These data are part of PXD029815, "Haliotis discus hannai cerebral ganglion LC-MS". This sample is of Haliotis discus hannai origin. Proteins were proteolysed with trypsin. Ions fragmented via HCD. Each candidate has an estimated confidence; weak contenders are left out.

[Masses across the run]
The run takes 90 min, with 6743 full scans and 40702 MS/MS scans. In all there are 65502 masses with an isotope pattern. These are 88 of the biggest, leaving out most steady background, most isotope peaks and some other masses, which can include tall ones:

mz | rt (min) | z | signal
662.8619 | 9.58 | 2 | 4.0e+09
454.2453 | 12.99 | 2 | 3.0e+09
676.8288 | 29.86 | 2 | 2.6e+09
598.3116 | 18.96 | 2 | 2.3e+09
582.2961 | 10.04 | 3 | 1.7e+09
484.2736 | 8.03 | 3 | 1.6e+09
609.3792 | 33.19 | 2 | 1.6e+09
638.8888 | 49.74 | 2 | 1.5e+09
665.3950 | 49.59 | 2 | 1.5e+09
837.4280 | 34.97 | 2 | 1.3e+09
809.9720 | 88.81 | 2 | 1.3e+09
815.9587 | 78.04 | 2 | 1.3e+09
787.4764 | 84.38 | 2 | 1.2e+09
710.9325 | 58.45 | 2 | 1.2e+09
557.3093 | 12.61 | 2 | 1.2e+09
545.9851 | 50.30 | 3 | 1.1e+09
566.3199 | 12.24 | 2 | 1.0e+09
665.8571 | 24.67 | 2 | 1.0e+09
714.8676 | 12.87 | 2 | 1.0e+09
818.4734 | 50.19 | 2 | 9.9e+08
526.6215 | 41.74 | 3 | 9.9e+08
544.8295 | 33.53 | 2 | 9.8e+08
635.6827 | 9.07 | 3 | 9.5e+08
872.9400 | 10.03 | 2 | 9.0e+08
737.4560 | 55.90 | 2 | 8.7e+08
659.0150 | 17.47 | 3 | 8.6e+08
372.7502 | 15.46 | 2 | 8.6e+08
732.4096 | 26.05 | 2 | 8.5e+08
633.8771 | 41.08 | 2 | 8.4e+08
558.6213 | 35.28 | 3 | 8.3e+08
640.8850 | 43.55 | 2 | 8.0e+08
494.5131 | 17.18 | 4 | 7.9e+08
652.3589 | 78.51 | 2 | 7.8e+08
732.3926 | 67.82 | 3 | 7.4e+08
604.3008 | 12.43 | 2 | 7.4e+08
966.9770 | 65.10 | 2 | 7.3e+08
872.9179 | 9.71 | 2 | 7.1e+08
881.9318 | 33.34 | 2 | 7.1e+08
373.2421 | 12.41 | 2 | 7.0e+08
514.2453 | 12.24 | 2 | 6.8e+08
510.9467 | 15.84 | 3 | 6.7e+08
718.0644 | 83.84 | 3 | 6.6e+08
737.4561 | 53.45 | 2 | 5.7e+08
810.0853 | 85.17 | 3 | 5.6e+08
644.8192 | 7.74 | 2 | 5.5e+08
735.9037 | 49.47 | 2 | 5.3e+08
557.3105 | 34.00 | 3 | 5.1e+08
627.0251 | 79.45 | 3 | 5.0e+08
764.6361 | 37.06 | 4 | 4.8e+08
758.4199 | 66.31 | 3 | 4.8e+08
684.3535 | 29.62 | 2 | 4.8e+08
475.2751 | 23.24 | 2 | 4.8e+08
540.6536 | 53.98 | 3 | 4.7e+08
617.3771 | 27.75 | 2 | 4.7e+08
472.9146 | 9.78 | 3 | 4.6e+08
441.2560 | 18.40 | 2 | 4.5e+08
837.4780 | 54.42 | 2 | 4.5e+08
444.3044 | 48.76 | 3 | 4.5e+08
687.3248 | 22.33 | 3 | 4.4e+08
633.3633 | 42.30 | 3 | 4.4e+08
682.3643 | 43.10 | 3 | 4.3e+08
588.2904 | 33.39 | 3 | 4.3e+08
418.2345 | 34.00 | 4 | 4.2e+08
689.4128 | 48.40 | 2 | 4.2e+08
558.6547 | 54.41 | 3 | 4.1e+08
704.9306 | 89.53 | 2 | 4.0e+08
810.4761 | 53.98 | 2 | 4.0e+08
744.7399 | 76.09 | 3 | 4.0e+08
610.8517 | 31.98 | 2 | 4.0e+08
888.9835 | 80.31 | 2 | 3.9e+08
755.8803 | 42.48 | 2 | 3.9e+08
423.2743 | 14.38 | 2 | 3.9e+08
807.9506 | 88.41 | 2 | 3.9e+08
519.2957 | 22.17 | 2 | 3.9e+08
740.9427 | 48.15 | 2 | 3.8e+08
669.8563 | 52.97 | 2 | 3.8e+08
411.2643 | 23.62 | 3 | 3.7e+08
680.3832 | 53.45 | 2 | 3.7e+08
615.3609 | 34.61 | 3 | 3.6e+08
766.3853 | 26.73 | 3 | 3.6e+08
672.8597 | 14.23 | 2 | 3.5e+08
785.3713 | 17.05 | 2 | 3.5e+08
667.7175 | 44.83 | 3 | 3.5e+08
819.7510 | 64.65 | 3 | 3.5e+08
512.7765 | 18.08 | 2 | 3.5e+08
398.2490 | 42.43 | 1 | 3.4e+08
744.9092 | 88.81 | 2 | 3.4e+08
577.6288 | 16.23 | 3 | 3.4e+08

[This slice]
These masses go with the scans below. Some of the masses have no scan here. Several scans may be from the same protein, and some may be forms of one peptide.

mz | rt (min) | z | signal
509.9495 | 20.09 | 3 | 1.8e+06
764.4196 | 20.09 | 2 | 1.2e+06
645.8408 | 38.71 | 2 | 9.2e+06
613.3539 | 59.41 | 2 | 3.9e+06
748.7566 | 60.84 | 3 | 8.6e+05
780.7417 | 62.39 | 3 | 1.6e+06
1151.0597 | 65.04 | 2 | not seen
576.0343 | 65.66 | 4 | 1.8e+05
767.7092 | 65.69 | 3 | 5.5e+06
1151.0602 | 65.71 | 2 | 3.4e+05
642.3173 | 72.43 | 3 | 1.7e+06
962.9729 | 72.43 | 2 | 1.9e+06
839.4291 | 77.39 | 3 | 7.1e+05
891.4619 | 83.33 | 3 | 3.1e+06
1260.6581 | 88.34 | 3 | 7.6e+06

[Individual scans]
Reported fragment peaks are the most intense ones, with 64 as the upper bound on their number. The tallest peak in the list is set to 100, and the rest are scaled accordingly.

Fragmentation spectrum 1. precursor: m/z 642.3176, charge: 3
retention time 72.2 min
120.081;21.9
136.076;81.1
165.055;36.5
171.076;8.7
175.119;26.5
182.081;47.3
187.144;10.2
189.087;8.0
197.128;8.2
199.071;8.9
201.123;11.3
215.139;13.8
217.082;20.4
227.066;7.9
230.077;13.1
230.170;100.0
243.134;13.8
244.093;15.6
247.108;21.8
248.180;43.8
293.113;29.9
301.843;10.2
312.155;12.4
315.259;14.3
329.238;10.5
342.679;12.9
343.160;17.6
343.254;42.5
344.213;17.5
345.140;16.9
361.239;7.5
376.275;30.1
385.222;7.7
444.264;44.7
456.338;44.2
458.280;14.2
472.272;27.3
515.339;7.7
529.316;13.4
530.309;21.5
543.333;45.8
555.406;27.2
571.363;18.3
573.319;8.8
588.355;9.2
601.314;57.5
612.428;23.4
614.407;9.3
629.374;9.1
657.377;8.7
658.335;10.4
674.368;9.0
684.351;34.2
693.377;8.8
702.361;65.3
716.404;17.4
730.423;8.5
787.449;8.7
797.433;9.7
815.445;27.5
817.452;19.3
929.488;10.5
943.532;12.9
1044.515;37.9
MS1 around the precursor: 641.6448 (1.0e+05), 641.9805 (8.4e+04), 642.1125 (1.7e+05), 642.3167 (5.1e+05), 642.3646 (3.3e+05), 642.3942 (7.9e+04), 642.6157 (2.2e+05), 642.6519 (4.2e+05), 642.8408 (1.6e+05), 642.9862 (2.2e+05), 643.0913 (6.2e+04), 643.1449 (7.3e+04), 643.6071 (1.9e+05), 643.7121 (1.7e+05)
Assignments: 182.081 -> y1 +Y, 344.213 -> b1 +[TMT6plex]-N, 472.272 -> b2 +Q, 601.314 -> b3 +E, 702.361 -> b4 +T, 815.445 -> b5 +I, 929.488 -> b6 +N, 1044.515 -> b7 +D, 293.113 -> y2-H2O, 684.351 -> b4-H2O, 797.433 -> b5-H2O, 573.319 -> a3, 674.368 -> a4, 787.449 -> a5, 343.160 -> int(IND), 345.140 -> int(TDQ), 136.076 -> immonium Y, 230.170 -> cleaved tag
Candidates, best first:
* [TMT6plex]-NQETINDLTDQLEY	confident, 99%
Source protein: Paramyosin (A0A286QYA2, Haliotis discus)

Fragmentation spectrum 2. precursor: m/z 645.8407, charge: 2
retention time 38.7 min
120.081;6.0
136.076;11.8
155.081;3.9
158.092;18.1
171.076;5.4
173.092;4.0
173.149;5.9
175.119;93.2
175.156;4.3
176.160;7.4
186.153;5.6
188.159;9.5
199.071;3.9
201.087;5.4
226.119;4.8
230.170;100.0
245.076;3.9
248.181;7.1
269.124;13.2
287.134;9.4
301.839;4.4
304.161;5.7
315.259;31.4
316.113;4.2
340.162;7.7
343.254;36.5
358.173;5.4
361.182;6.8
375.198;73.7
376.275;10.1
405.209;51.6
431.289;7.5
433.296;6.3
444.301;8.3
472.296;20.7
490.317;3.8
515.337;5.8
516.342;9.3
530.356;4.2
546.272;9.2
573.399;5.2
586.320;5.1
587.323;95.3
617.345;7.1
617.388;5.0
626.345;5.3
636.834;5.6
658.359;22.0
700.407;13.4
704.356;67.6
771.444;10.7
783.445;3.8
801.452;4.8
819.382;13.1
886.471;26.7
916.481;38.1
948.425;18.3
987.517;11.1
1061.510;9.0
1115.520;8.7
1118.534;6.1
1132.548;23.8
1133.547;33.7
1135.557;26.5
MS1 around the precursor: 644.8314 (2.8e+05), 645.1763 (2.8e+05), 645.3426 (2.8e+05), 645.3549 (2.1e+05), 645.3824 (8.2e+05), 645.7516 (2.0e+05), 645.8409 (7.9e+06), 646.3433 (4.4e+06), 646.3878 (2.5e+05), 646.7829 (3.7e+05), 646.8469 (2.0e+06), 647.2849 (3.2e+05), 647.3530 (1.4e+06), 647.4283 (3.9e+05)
Assignments: 175.119 -> y1 +R, 304.161 -> y2 +E, 405.209 -> y3 +T, 704.356 -> y6 +ALD, 819.382 -> y7 +D, 948.425 -> y8 +E, 343.254 -> b1 +[TMT6plex]-L, 472.296 -> b2 +E, 587.323 -> b3 +D, 658.359 -> b4 +A, 771.444 -> b5 +L, 886.471 -> b6 +D, 987.517 -> b7 +T, 158.092 -> y1-NH3, 287.134 -> y2-NH3, 315.259 -> a1, 444.301 -> a2, 636.834 -> precursor-H2O 2+, 245.076 -> int(ED), 316.113 -> int(EDA), 230.170 -> cleaved tag
Candidates, best first:
* [TMT6plex]-LEDALDTER	confident, 99%
Source protein: Paramyosin (A0A286QYA2, Haliotis discus)

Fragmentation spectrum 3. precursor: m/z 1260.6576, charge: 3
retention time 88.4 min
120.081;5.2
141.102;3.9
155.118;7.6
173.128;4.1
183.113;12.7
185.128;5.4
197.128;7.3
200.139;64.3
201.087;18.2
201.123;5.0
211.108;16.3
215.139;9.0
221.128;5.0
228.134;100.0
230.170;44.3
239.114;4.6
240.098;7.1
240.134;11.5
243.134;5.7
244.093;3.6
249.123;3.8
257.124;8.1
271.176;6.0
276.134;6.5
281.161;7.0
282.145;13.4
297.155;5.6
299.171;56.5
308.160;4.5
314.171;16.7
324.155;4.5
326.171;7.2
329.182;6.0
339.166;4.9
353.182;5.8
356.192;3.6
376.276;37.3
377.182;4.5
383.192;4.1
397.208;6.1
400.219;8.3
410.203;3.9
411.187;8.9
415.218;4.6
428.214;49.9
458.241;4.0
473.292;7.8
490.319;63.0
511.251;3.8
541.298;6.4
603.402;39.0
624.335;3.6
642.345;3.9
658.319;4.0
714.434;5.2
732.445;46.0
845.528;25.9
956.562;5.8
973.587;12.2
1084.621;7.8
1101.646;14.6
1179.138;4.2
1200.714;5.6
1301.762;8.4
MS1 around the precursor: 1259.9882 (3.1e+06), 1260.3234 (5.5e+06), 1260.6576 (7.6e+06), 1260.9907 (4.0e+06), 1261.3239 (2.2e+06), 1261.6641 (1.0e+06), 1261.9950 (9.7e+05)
Assignments: 376.276 -> y1 +K[TMT6plex], 490.319 -> y2 +N, 603.402 -> y3 +I, 732.445 -> y4 +E, 845.528 -> y5 +I, 973.587 -> y6 +Q, 1101.646 -> y7 +Q, 1200.714 -> y8 +V, 1301.762 -> y9 +T, 473.292 -> y2-NH3, 714.434 -> y4-H2O, 956.562 -> y6-NH3, 1084.621 -> y7-NH3, 299.171 -> int(QVA), 329.182 -> int(TVQ), 356.192 -> int(VQQ), 377.182 -> int(TFQ), 120.081 -> immonium F, 230.170 -> cleaved tag
Candidates, best first:
* [TMT6plex]-AEITFQYDQVADRLEEQGGVTVQQIEINK[TMT6plex]	probable, 90%
Source protein: Paramyosin (A0A286QYA2, Haliotis discus)

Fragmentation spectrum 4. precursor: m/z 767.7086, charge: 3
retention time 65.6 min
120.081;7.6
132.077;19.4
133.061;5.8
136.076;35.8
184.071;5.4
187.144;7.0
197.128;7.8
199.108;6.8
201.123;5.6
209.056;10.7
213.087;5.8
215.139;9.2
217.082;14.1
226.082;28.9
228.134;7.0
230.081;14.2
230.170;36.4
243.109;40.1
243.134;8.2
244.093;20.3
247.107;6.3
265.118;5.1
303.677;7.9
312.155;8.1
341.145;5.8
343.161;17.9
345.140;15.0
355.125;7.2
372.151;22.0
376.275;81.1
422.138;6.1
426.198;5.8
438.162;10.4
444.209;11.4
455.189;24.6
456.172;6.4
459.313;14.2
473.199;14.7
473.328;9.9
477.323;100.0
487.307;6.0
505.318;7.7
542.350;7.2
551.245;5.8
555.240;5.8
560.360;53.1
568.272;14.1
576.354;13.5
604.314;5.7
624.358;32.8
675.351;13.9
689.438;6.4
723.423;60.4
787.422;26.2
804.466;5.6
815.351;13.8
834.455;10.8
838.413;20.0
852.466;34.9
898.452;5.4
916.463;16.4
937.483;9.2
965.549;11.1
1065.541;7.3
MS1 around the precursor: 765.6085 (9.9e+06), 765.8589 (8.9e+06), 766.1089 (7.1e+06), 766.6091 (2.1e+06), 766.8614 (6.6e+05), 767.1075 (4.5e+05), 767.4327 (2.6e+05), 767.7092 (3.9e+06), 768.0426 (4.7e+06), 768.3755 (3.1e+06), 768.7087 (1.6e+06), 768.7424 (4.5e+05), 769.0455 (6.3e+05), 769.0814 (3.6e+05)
Assignments: 376.275 -> y1 +K[TMT6plex], 477.323 -> y2 +T, 624.358 -> y3 +M[Oxidation], 787.422 -> y4 +Y, 916.463 -> y5 +E, 243.109 -> b2 +NQ, 372.151 -> b3 +E, 473.199 -> b4 +T, 815.351 -> b7 +IND, 459.313 -> y2-H2O, 560.360 -> y3-CH4SO, 303.677 -> y3-H2O 2+, 723.423 -> y4-CH4SO, 852.466 -> y5-CH4SO, 898.452 -> y5-H2O, 965.549 -> y6-CH4SO, 226.082 -> b2-NH3, 355.125 -> b3-NH3, 455.189 -> b4-H2O, 456.172 -> b4-NH3, 568.272 -> b5-H2O, 187.144 -> int(TI-CO), 197.128 -> int(TI-H2O), 215.139 -> int(TI), 217.082 -> int(TD), 228.134 -> int(IN), 243.134 -> int(LE), 244.093 -> int(DQ), 343.161 -> int(IND), 345.140 -> int(TDQ), 444.209 -> int(TIND), 136.076 -> immonium Y, 230.170 -> cleaved tag
Candidates, best first:
* NQETINDLTDQLEYM[Oxidation]TK[TMT6plex]	confident, 99%
Source protein: Paramyosin (A0A286QYA2, Haliotis discus)

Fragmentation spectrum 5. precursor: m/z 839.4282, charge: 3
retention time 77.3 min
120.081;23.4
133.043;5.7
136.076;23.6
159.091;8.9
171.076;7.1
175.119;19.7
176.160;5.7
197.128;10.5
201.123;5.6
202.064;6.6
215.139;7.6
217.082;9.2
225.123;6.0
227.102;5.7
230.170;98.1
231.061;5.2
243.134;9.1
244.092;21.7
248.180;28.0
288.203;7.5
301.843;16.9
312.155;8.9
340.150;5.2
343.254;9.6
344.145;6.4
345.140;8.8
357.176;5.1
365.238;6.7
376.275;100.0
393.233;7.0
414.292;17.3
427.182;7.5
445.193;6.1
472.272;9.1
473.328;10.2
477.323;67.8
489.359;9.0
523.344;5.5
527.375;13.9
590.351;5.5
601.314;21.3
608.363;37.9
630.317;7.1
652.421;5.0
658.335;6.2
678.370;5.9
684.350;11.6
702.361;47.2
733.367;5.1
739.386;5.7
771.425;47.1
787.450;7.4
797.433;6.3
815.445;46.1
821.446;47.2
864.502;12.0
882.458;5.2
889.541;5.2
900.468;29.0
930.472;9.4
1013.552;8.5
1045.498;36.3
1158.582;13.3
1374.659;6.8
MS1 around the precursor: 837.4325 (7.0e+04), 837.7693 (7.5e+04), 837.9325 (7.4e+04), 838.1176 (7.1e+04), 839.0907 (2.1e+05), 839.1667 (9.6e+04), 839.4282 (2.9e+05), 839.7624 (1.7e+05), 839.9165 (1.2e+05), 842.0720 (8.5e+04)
Assignments: 376.275 -> y1 +K[TMT6plex], 477.323 -> y2 +T, 608.363 -> y3 +M, 771.425 -> y4 +Y, 900.468 -> y5 +E, 1013.552 -> y6 +L, 472.272 -> b2 +[TMT6plex]-NQ, 601.314 -> b3 +E, 702.361 -> b4 +T, 815.445 -> b5 +I, 930.472 -> b6 +N[Deamidated], 1045.498 -> b7 +D, 1158.582 -> b8 +L, 1374.659 -> b10 +TD, 590.351 -> y3-H2O, 882.458 -> y5-H2O, 684.350 -> b4-H2O, 797.433 -> b5-H2O, 787.450 -> a5, 197.128 -> int(TI-H2O), 215.139 -> int(TI), 217.082 -> int(TD), 225.123 -> int(LE-H2O), 231.061 -> int(N[Deamidated]D), 243.134 -> int(LE), 244.092 -> int(DQ), 344.145 -> int(IN[Deamidated]D), 345.140 -> int(TDQ), 357.176 -> int(DQL), 445.193 -> int(TIN[Deamidated]D), 136.076 -> immonium Y, 230.170 -> cleaved tag
Candidates, best first:
* [TMT6plex]-NQETIN[Deamidated]DLTDQLEYMTK[TMT6plex] as its M+1 isotope	probable, 90%
Source protein: Paramyosin (A0A286QYA2, Haliotis discus)

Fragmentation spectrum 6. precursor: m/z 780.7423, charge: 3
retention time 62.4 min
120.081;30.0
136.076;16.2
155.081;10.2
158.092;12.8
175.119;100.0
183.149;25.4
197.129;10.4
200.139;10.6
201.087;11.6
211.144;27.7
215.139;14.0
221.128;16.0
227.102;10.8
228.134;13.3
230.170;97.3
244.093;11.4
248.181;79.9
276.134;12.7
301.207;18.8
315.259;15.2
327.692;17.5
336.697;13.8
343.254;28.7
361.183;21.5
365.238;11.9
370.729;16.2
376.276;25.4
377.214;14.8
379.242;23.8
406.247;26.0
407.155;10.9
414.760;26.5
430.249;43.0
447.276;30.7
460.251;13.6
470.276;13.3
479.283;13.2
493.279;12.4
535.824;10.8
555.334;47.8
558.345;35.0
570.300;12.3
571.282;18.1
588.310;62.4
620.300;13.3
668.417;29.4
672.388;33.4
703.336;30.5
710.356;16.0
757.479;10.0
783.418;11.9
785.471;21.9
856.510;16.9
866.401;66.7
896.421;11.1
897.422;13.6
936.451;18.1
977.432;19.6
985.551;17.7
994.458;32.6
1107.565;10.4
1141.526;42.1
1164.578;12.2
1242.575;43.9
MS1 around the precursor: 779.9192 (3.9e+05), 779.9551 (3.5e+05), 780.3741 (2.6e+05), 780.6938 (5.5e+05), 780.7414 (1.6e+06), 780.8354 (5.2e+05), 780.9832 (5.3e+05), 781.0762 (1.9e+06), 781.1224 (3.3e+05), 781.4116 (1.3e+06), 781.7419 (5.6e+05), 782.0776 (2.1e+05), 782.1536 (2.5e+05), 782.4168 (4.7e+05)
Assignments: 175.119 -> y1 +R, 361.183 -> y3 +AD, 460.251 -> y4 +V, 588.310 -> y5 +Q, 703.336 -> y6 +D, 866.401 -> y7 +Y, 994.458 -> y8 +Q, 1141.526 -> y9 +F, 1242.575 -> y10 +T, 201.087 -> b2 +AE, 558.345 -> b3 +K[TMT6plex], 672.388 -> b4 +N, 336.697 -> b4 2+, 785.471 -> b5 +L, 856.510 -> b6 +A, 985.551 -> b7 +E, 493.279 -> b7 2+, 158.092 -> y1-NH3, 570.300 -> y5-H2O, 571.282 -> y5-NH3, 977.432 -> y8-NH3, 327.692 -> b4-H2O 2+, 757.479 -> a5, 197.129 -> int(IT-H2O), 200.139 -> int(NL-CO), 215.139 -> int(IT), 228.134 -> int(NL), 244.093 -> int(DQ), 276.134 -> int(FQ), 407.155 -> int(QYD), 120.081 -> immonium F, 136.076 -> immonium Y, 230.170 -> cleaved tag
Candidates, best first:
* AEK[TMT6plex]NLAEITFQYDQVADR	confident, 99%
Source protein: Paramyosin (A0A286QYA2, Haliotis discus)

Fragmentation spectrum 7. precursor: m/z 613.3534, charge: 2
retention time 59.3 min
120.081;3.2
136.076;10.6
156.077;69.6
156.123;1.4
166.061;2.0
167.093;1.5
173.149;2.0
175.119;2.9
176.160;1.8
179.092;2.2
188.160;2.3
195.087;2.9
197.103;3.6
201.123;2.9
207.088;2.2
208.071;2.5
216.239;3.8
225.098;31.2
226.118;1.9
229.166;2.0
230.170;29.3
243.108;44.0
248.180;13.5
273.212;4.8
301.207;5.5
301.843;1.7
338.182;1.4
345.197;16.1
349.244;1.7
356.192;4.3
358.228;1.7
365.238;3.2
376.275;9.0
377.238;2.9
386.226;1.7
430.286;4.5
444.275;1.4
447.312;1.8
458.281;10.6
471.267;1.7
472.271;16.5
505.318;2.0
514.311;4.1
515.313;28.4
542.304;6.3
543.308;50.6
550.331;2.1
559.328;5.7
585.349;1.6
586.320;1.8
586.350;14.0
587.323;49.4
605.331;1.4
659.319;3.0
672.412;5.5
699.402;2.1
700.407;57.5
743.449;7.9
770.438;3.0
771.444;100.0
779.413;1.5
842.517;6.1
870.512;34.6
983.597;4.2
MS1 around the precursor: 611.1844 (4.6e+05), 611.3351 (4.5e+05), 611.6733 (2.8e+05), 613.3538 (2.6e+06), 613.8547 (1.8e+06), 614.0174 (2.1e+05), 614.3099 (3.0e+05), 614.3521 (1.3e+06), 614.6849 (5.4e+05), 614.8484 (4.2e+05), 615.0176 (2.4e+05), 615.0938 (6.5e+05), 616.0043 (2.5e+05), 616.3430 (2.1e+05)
Assignments: 156.077 -> y1 +H, 243.108 -> y2 +S, 356.192 -> y3 +I, 345.197 -> b1 +[TMT6plex]-D, 458.281 -> b2 +L, 587.323 -> b3 +E, 700.407 -> b4 +L, 771.444 -> b5 +A, 870.512 -> b6 +V, 983.597 -> b7 +I, 225.098 -> y2-H2O, 338.182 -> y3-H2O, 430.286 -> a2, 559.328 -> a3, 672.412 -> a4, 743.449 -> a5, 842.517 -> a6, 201.123 -> int(IS), 230.170 -> cleaved tag
Candidates, best first:
* [TMT6plex]-DLELAVISH	confident, 99%
Source protein: Paramyosin (A0A286QYA2, Haliotis discus)

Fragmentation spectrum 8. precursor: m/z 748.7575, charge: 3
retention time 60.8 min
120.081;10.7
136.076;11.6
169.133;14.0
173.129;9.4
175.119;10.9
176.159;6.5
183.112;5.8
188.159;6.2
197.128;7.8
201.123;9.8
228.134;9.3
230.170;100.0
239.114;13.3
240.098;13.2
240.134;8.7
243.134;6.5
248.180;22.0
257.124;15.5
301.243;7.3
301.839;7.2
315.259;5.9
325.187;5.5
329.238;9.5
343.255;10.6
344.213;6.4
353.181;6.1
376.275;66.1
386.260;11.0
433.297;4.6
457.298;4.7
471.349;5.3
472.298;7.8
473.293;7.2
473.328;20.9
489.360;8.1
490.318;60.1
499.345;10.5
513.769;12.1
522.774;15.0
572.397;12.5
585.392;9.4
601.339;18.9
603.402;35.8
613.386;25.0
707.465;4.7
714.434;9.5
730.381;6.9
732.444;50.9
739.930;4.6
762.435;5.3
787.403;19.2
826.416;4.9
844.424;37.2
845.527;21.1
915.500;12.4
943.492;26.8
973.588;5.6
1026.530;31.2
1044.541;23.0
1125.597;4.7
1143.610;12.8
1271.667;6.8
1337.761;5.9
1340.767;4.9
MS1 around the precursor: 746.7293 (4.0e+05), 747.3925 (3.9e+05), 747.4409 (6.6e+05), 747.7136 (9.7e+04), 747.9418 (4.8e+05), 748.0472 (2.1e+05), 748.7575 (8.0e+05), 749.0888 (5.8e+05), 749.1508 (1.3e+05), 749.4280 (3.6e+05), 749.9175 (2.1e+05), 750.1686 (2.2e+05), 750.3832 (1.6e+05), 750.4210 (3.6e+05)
Relative to scan 3, the neutral mass is about 1535.70 Da lighter. Shared peaks include that scan's y1, y2, y3, y4, y5 and y6.
Assignments: 376.275 -> y1 +K[TMT6plex], 490.318 -> y2 +N, 603.402 -> y3 +I, 732.444 -> y4 +E, 845.527 -> y5 +I, 973.588 -> y6 +Q, 343.255 -> b1 +[TMT6plex]-L, 472.298 -> b2 +E, 601.339 -> b3 +E, 730.381 -> b4 +Q[Deamidated], 787.403 -> b5 +G, 844.424 -> b6 +G, 943.492 -> b7 +V, 1044.541 -> b8 +T, 1143.610 -> b9 +V, 1271.667 -> b10 +Q, 473.293 -> y2-NH3, 585.392 -> y3-H2O, 714.434 -> y4-H2O, 826.416 -> b6-H2O, 1026.530 -> b8-H2O, 1125.597 -> b9-H2O, 315.259 -> a1, 915.500 -> a7, 173.129 -> int(VT-CO), 183.112 -> int(VT-H2O), 201.123 -> int(VT), 228.134 -> int(VQ), 243.134 -> int(IE), 257.124 -> int(QQ), 230.170 -> cleaved tag
Candidates, best first:
* [TMT6plex]-LEEQ[Deamidated]GGVTVQQIEINK[TMT6plex]	confident, 99%
Source protein: Paramyosin (A0A286QYA2, Haliotis discus)

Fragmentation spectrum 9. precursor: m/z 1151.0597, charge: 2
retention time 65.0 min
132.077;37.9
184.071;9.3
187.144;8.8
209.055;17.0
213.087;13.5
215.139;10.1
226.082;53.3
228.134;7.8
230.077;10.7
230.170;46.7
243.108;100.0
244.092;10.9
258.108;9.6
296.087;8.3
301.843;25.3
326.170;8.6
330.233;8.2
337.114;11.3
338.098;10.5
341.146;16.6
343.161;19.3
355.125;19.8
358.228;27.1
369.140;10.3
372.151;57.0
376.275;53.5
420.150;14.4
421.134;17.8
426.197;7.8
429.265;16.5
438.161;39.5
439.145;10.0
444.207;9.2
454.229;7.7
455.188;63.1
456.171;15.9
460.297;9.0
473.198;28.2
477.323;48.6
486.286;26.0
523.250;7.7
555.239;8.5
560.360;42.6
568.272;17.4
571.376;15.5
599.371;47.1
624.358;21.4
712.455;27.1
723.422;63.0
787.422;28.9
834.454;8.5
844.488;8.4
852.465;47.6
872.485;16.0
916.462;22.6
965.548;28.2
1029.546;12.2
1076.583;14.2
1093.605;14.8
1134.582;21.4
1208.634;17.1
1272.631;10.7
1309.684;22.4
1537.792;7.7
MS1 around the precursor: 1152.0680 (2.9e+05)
Same neutral mass as scan 4, in a different charge state. Shared peaks include scan 4's b2, b3, b4, y1, y2, y3, y4 and y5.
Assignments: 376.275 -> y1 +K[TMT6plex], 477.323 -> y2 +T, 624.358 -> y3 +M[Oxidation], 787.422 -> y4 +Y, 916.462 -> y5 +E, 1029.546 -> y6 +L, 1272.631 -> y8 +DQ, 243.108 -> b2 +NQ, 372.151 -> b3 +E, 473.198 -> b4 +T, 460.297 -> y2-NH3, 560.360 -> y3-CH4SO, 723.422 -> y4-CH4SO, 852.465 -> y5-CH4SO, 965.548 -> y6-CH4SO, 1093.605 -> y7-CH4SO, 1208.634 -> y8-CH4SO, 1309.684 -> y9-CH4SO, 1537.792 -> y11-CH4SO, 226.082 -> b2-NH3, 355.125 -> b3-NH3, 455.188 -> b4-H2O, 456.171 -> b4-NH3, 568.272 -> b5-H2O, 343.161 -> int(IND), 444.207 -> int(TIND), 230.170 -> cleaved tag
Candidates, best first:
* NQETINDLTDQLEYM[Oxidation]TK[TMT6plex]	confident, 99%
Source protein: Paramyosin (A0A286QYA2, Haliotis discus)

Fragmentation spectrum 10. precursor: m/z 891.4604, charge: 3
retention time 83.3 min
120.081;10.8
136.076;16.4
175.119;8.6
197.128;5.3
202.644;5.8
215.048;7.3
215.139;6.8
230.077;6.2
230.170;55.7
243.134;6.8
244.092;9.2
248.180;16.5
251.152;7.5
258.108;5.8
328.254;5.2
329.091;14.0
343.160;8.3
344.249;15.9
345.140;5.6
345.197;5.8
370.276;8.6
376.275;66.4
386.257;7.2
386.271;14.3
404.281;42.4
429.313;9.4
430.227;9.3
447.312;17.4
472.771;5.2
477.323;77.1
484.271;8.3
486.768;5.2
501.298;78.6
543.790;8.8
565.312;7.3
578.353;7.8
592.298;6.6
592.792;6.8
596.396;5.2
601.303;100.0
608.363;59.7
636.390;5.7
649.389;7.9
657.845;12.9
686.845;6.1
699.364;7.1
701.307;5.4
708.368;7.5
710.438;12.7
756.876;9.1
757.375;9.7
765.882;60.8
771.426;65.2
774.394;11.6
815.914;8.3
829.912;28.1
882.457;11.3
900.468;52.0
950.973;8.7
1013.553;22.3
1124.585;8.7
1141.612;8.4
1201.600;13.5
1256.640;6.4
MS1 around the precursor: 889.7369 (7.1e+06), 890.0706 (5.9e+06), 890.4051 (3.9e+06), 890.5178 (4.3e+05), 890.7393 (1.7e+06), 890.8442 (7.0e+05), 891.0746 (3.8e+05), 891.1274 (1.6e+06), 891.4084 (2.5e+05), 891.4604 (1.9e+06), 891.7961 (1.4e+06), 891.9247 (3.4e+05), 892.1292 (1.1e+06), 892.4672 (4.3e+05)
Assignments: 376.275 -> y1 +K[TMT6plex], 477.323 -> y2 +T, 608.363 -> y3 +M, 771.426 -> y4 +Y, 900.468 -> y5 +E, 1013.553 -> y6 +L, 1141.612 -> y7 +Q, 1256.640 -> y8 +D, 386.271 -> b1 +[TMT6plex]-R, 501.298 -> b2 +N[Deamidated], 251.152 -> b2 2+, 430.227 -> b5 2+ +QET, 486.768 -> b6 2+ +I, 543.790 -> b7 2+ +N, 1201.600 -> b8 +D, 601.303 -> b8 2+, 657.845 -> b9 2+ +L, 708.368 -> b10 2+ +T, 765.882 -> b11 2+ +D, 829.912 -> b12 2+ +Q, 950.973 -> b14 2+ +LE, 882.457 -> y5-H2O, 1124.585 -> y7-NH3, 484.271 -> b2-NH3, 592.298 -> b8-H2O 2+, 592.792 -> b8-NH3 2+, 699.364 -> b10-H2O 2+, 756.876 -> b11-H2O 2+, 757.375 -> b11-NH3 2+, 197.128 -> int(TI-H2O), 215.139 -> int(TI), 230.077 -> int(ND), 243.134 -> int(LE), 244.092 -> int(N[Deamidated]Q), 258.108 -> int(QE), 343.160 -> int(IND), 345.140 -> int(TDQ), 136.076 -> immonium Y, 230.170 -> cleaved tag
Candidates, best first:
* [TMT6plex]-RN[Deamidated]QETINDLTDQLEYMTK[TMT6plex] as its M+1 isotope	probable, 90%
Source protein: Paramyosin (A0A286QYA2, Haliotis discus)

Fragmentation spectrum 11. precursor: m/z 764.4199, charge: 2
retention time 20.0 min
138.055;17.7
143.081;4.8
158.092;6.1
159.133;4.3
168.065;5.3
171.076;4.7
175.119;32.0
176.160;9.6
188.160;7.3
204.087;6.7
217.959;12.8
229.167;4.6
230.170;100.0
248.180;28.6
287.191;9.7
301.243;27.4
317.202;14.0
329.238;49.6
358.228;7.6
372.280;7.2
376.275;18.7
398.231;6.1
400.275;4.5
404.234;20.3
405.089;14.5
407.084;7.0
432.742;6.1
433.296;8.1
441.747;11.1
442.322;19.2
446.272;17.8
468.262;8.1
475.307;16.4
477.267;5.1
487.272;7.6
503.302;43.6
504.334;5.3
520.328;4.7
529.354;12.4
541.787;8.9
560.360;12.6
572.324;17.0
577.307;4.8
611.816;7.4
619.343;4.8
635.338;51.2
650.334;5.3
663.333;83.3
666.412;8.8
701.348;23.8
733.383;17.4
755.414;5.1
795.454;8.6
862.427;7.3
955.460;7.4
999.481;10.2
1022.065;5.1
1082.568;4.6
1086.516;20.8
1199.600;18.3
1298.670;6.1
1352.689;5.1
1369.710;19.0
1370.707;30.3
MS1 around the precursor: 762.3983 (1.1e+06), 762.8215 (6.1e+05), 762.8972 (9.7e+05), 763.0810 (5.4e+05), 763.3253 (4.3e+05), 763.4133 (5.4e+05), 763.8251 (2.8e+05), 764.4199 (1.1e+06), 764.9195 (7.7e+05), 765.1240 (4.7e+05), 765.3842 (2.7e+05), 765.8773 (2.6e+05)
Assignments: 175.119 -> y1 +R, 446.272 -> y4 +ASL, 733.383 -> y7 +SAE, 862.427 -> y8 +E, 999.481 -> y9 +H, 1086.516 -> y10 +S, 1199.600 -> y11 +I, 329.238 -> b1 +[TMT6plex]-V, 442.322 -> b2 +I, 529.354 -> b3 +S, 666.412 -> b4 +H, 795.454 -> b5 +E, 441.747 -> b6 2+ +S, 477.267 -> b7 2+ +A, 1082.568 -> b8 +E, 541.787 -> b8 2+, 577.307 -> b9 2+ +A, 158.092 -> y1-NH3, 432.742 -> b6-H2O 2+, 468.262 -> b7-H2O 2+, 611.816 -> b10-H2O 2+, 301.243 -> a1, 755.414 -> precursor-H2O 2+, 230.170 -> cleaved tag
Candidates, best first:
* [TMT6plex]-VISHESAEASLR	confident, 99%
Source protein: Paramyosin (A0A286QYA2, Haliotis discus)

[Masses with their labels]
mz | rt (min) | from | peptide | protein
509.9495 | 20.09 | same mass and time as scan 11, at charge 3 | [TMT6plex]-VISHESAEASLR | Paramyosin (A0A286QYA2)
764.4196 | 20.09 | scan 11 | [TMT6plex]-VISHESAEASLR | Paramyosin (A0A286QYA2)
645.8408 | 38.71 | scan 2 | [TMT6plex]-LEDALDTER | Paramyosin (A0A286QYA2)
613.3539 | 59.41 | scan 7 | [TMT6plex]-DLELAVISH | Paramyosin (A0A286QYA2)
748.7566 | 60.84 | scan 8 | [TMT6plex]-LEEQ[Deamidated]GGVTVQQIEINK[TMT6plex] | Paramyosin (A0A286QYA2)
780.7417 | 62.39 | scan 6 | AEK[TMT6plex]NLAEITFQYDQVADR | Paramyosin (A0A286QYA2)
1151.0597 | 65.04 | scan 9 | NQETINDLTDQLEYM[Oxidation]TK[TMT6plex] | Paramyosin (A0A286QYA2)
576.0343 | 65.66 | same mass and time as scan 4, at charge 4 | NQETINDLTDQLEYM[Oxidation]TK[TMT6plex] | Paramyosin (A0A286QYA2)
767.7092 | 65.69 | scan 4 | NQETINDLTDQLEYM[Oxidation]TK[TMT6plex] | Paramyosin (A0A286QYA2)
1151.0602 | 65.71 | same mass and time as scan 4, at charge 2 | NQETINDLTDQLEYM[Oxidation]TK[TMT6plex] | Paramyosin (A0A286QYA2)
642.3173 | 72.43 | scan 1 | [TMT6plex]-NQETINDLTDQLEY | Paramyosin (A0A286QYA2)
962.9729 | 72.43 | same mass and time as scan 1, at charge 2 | [TMT6plex]-NQETINDLTDQLEY | Paramyosin (A0A286QYA2)
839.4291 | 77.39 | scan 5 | [TMT6plex]-NQETIN[Deamidated]DLTDQLEYMTK[TMT6plex] as its M+1 isotope | Paramyosin (A0A286QYA2)
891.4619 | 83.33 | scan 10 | [TMT6plex]-RN[Deamidated]QETINDLTDQLEYMTK[TMT6plex] as its M+1 isotope | Paramyosin (A0A286QYA2)
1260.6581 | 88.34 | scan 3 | [TMT6plex]-AEITFQYDQVADRLEEQGGVTVQQIEINK[TMT6plex] | Paramyosin (A0A286QYA2)

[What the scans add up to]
- Scans 1, 2, 3, 4, 5, 6, 7, 8, 9, 10 and 11: 9 peptides of Paramyosin (A0A286QYA2, Haliotis discus). These scans cover residues 40-48, 54-87, 99-115 and 117-134 of its 860 residues.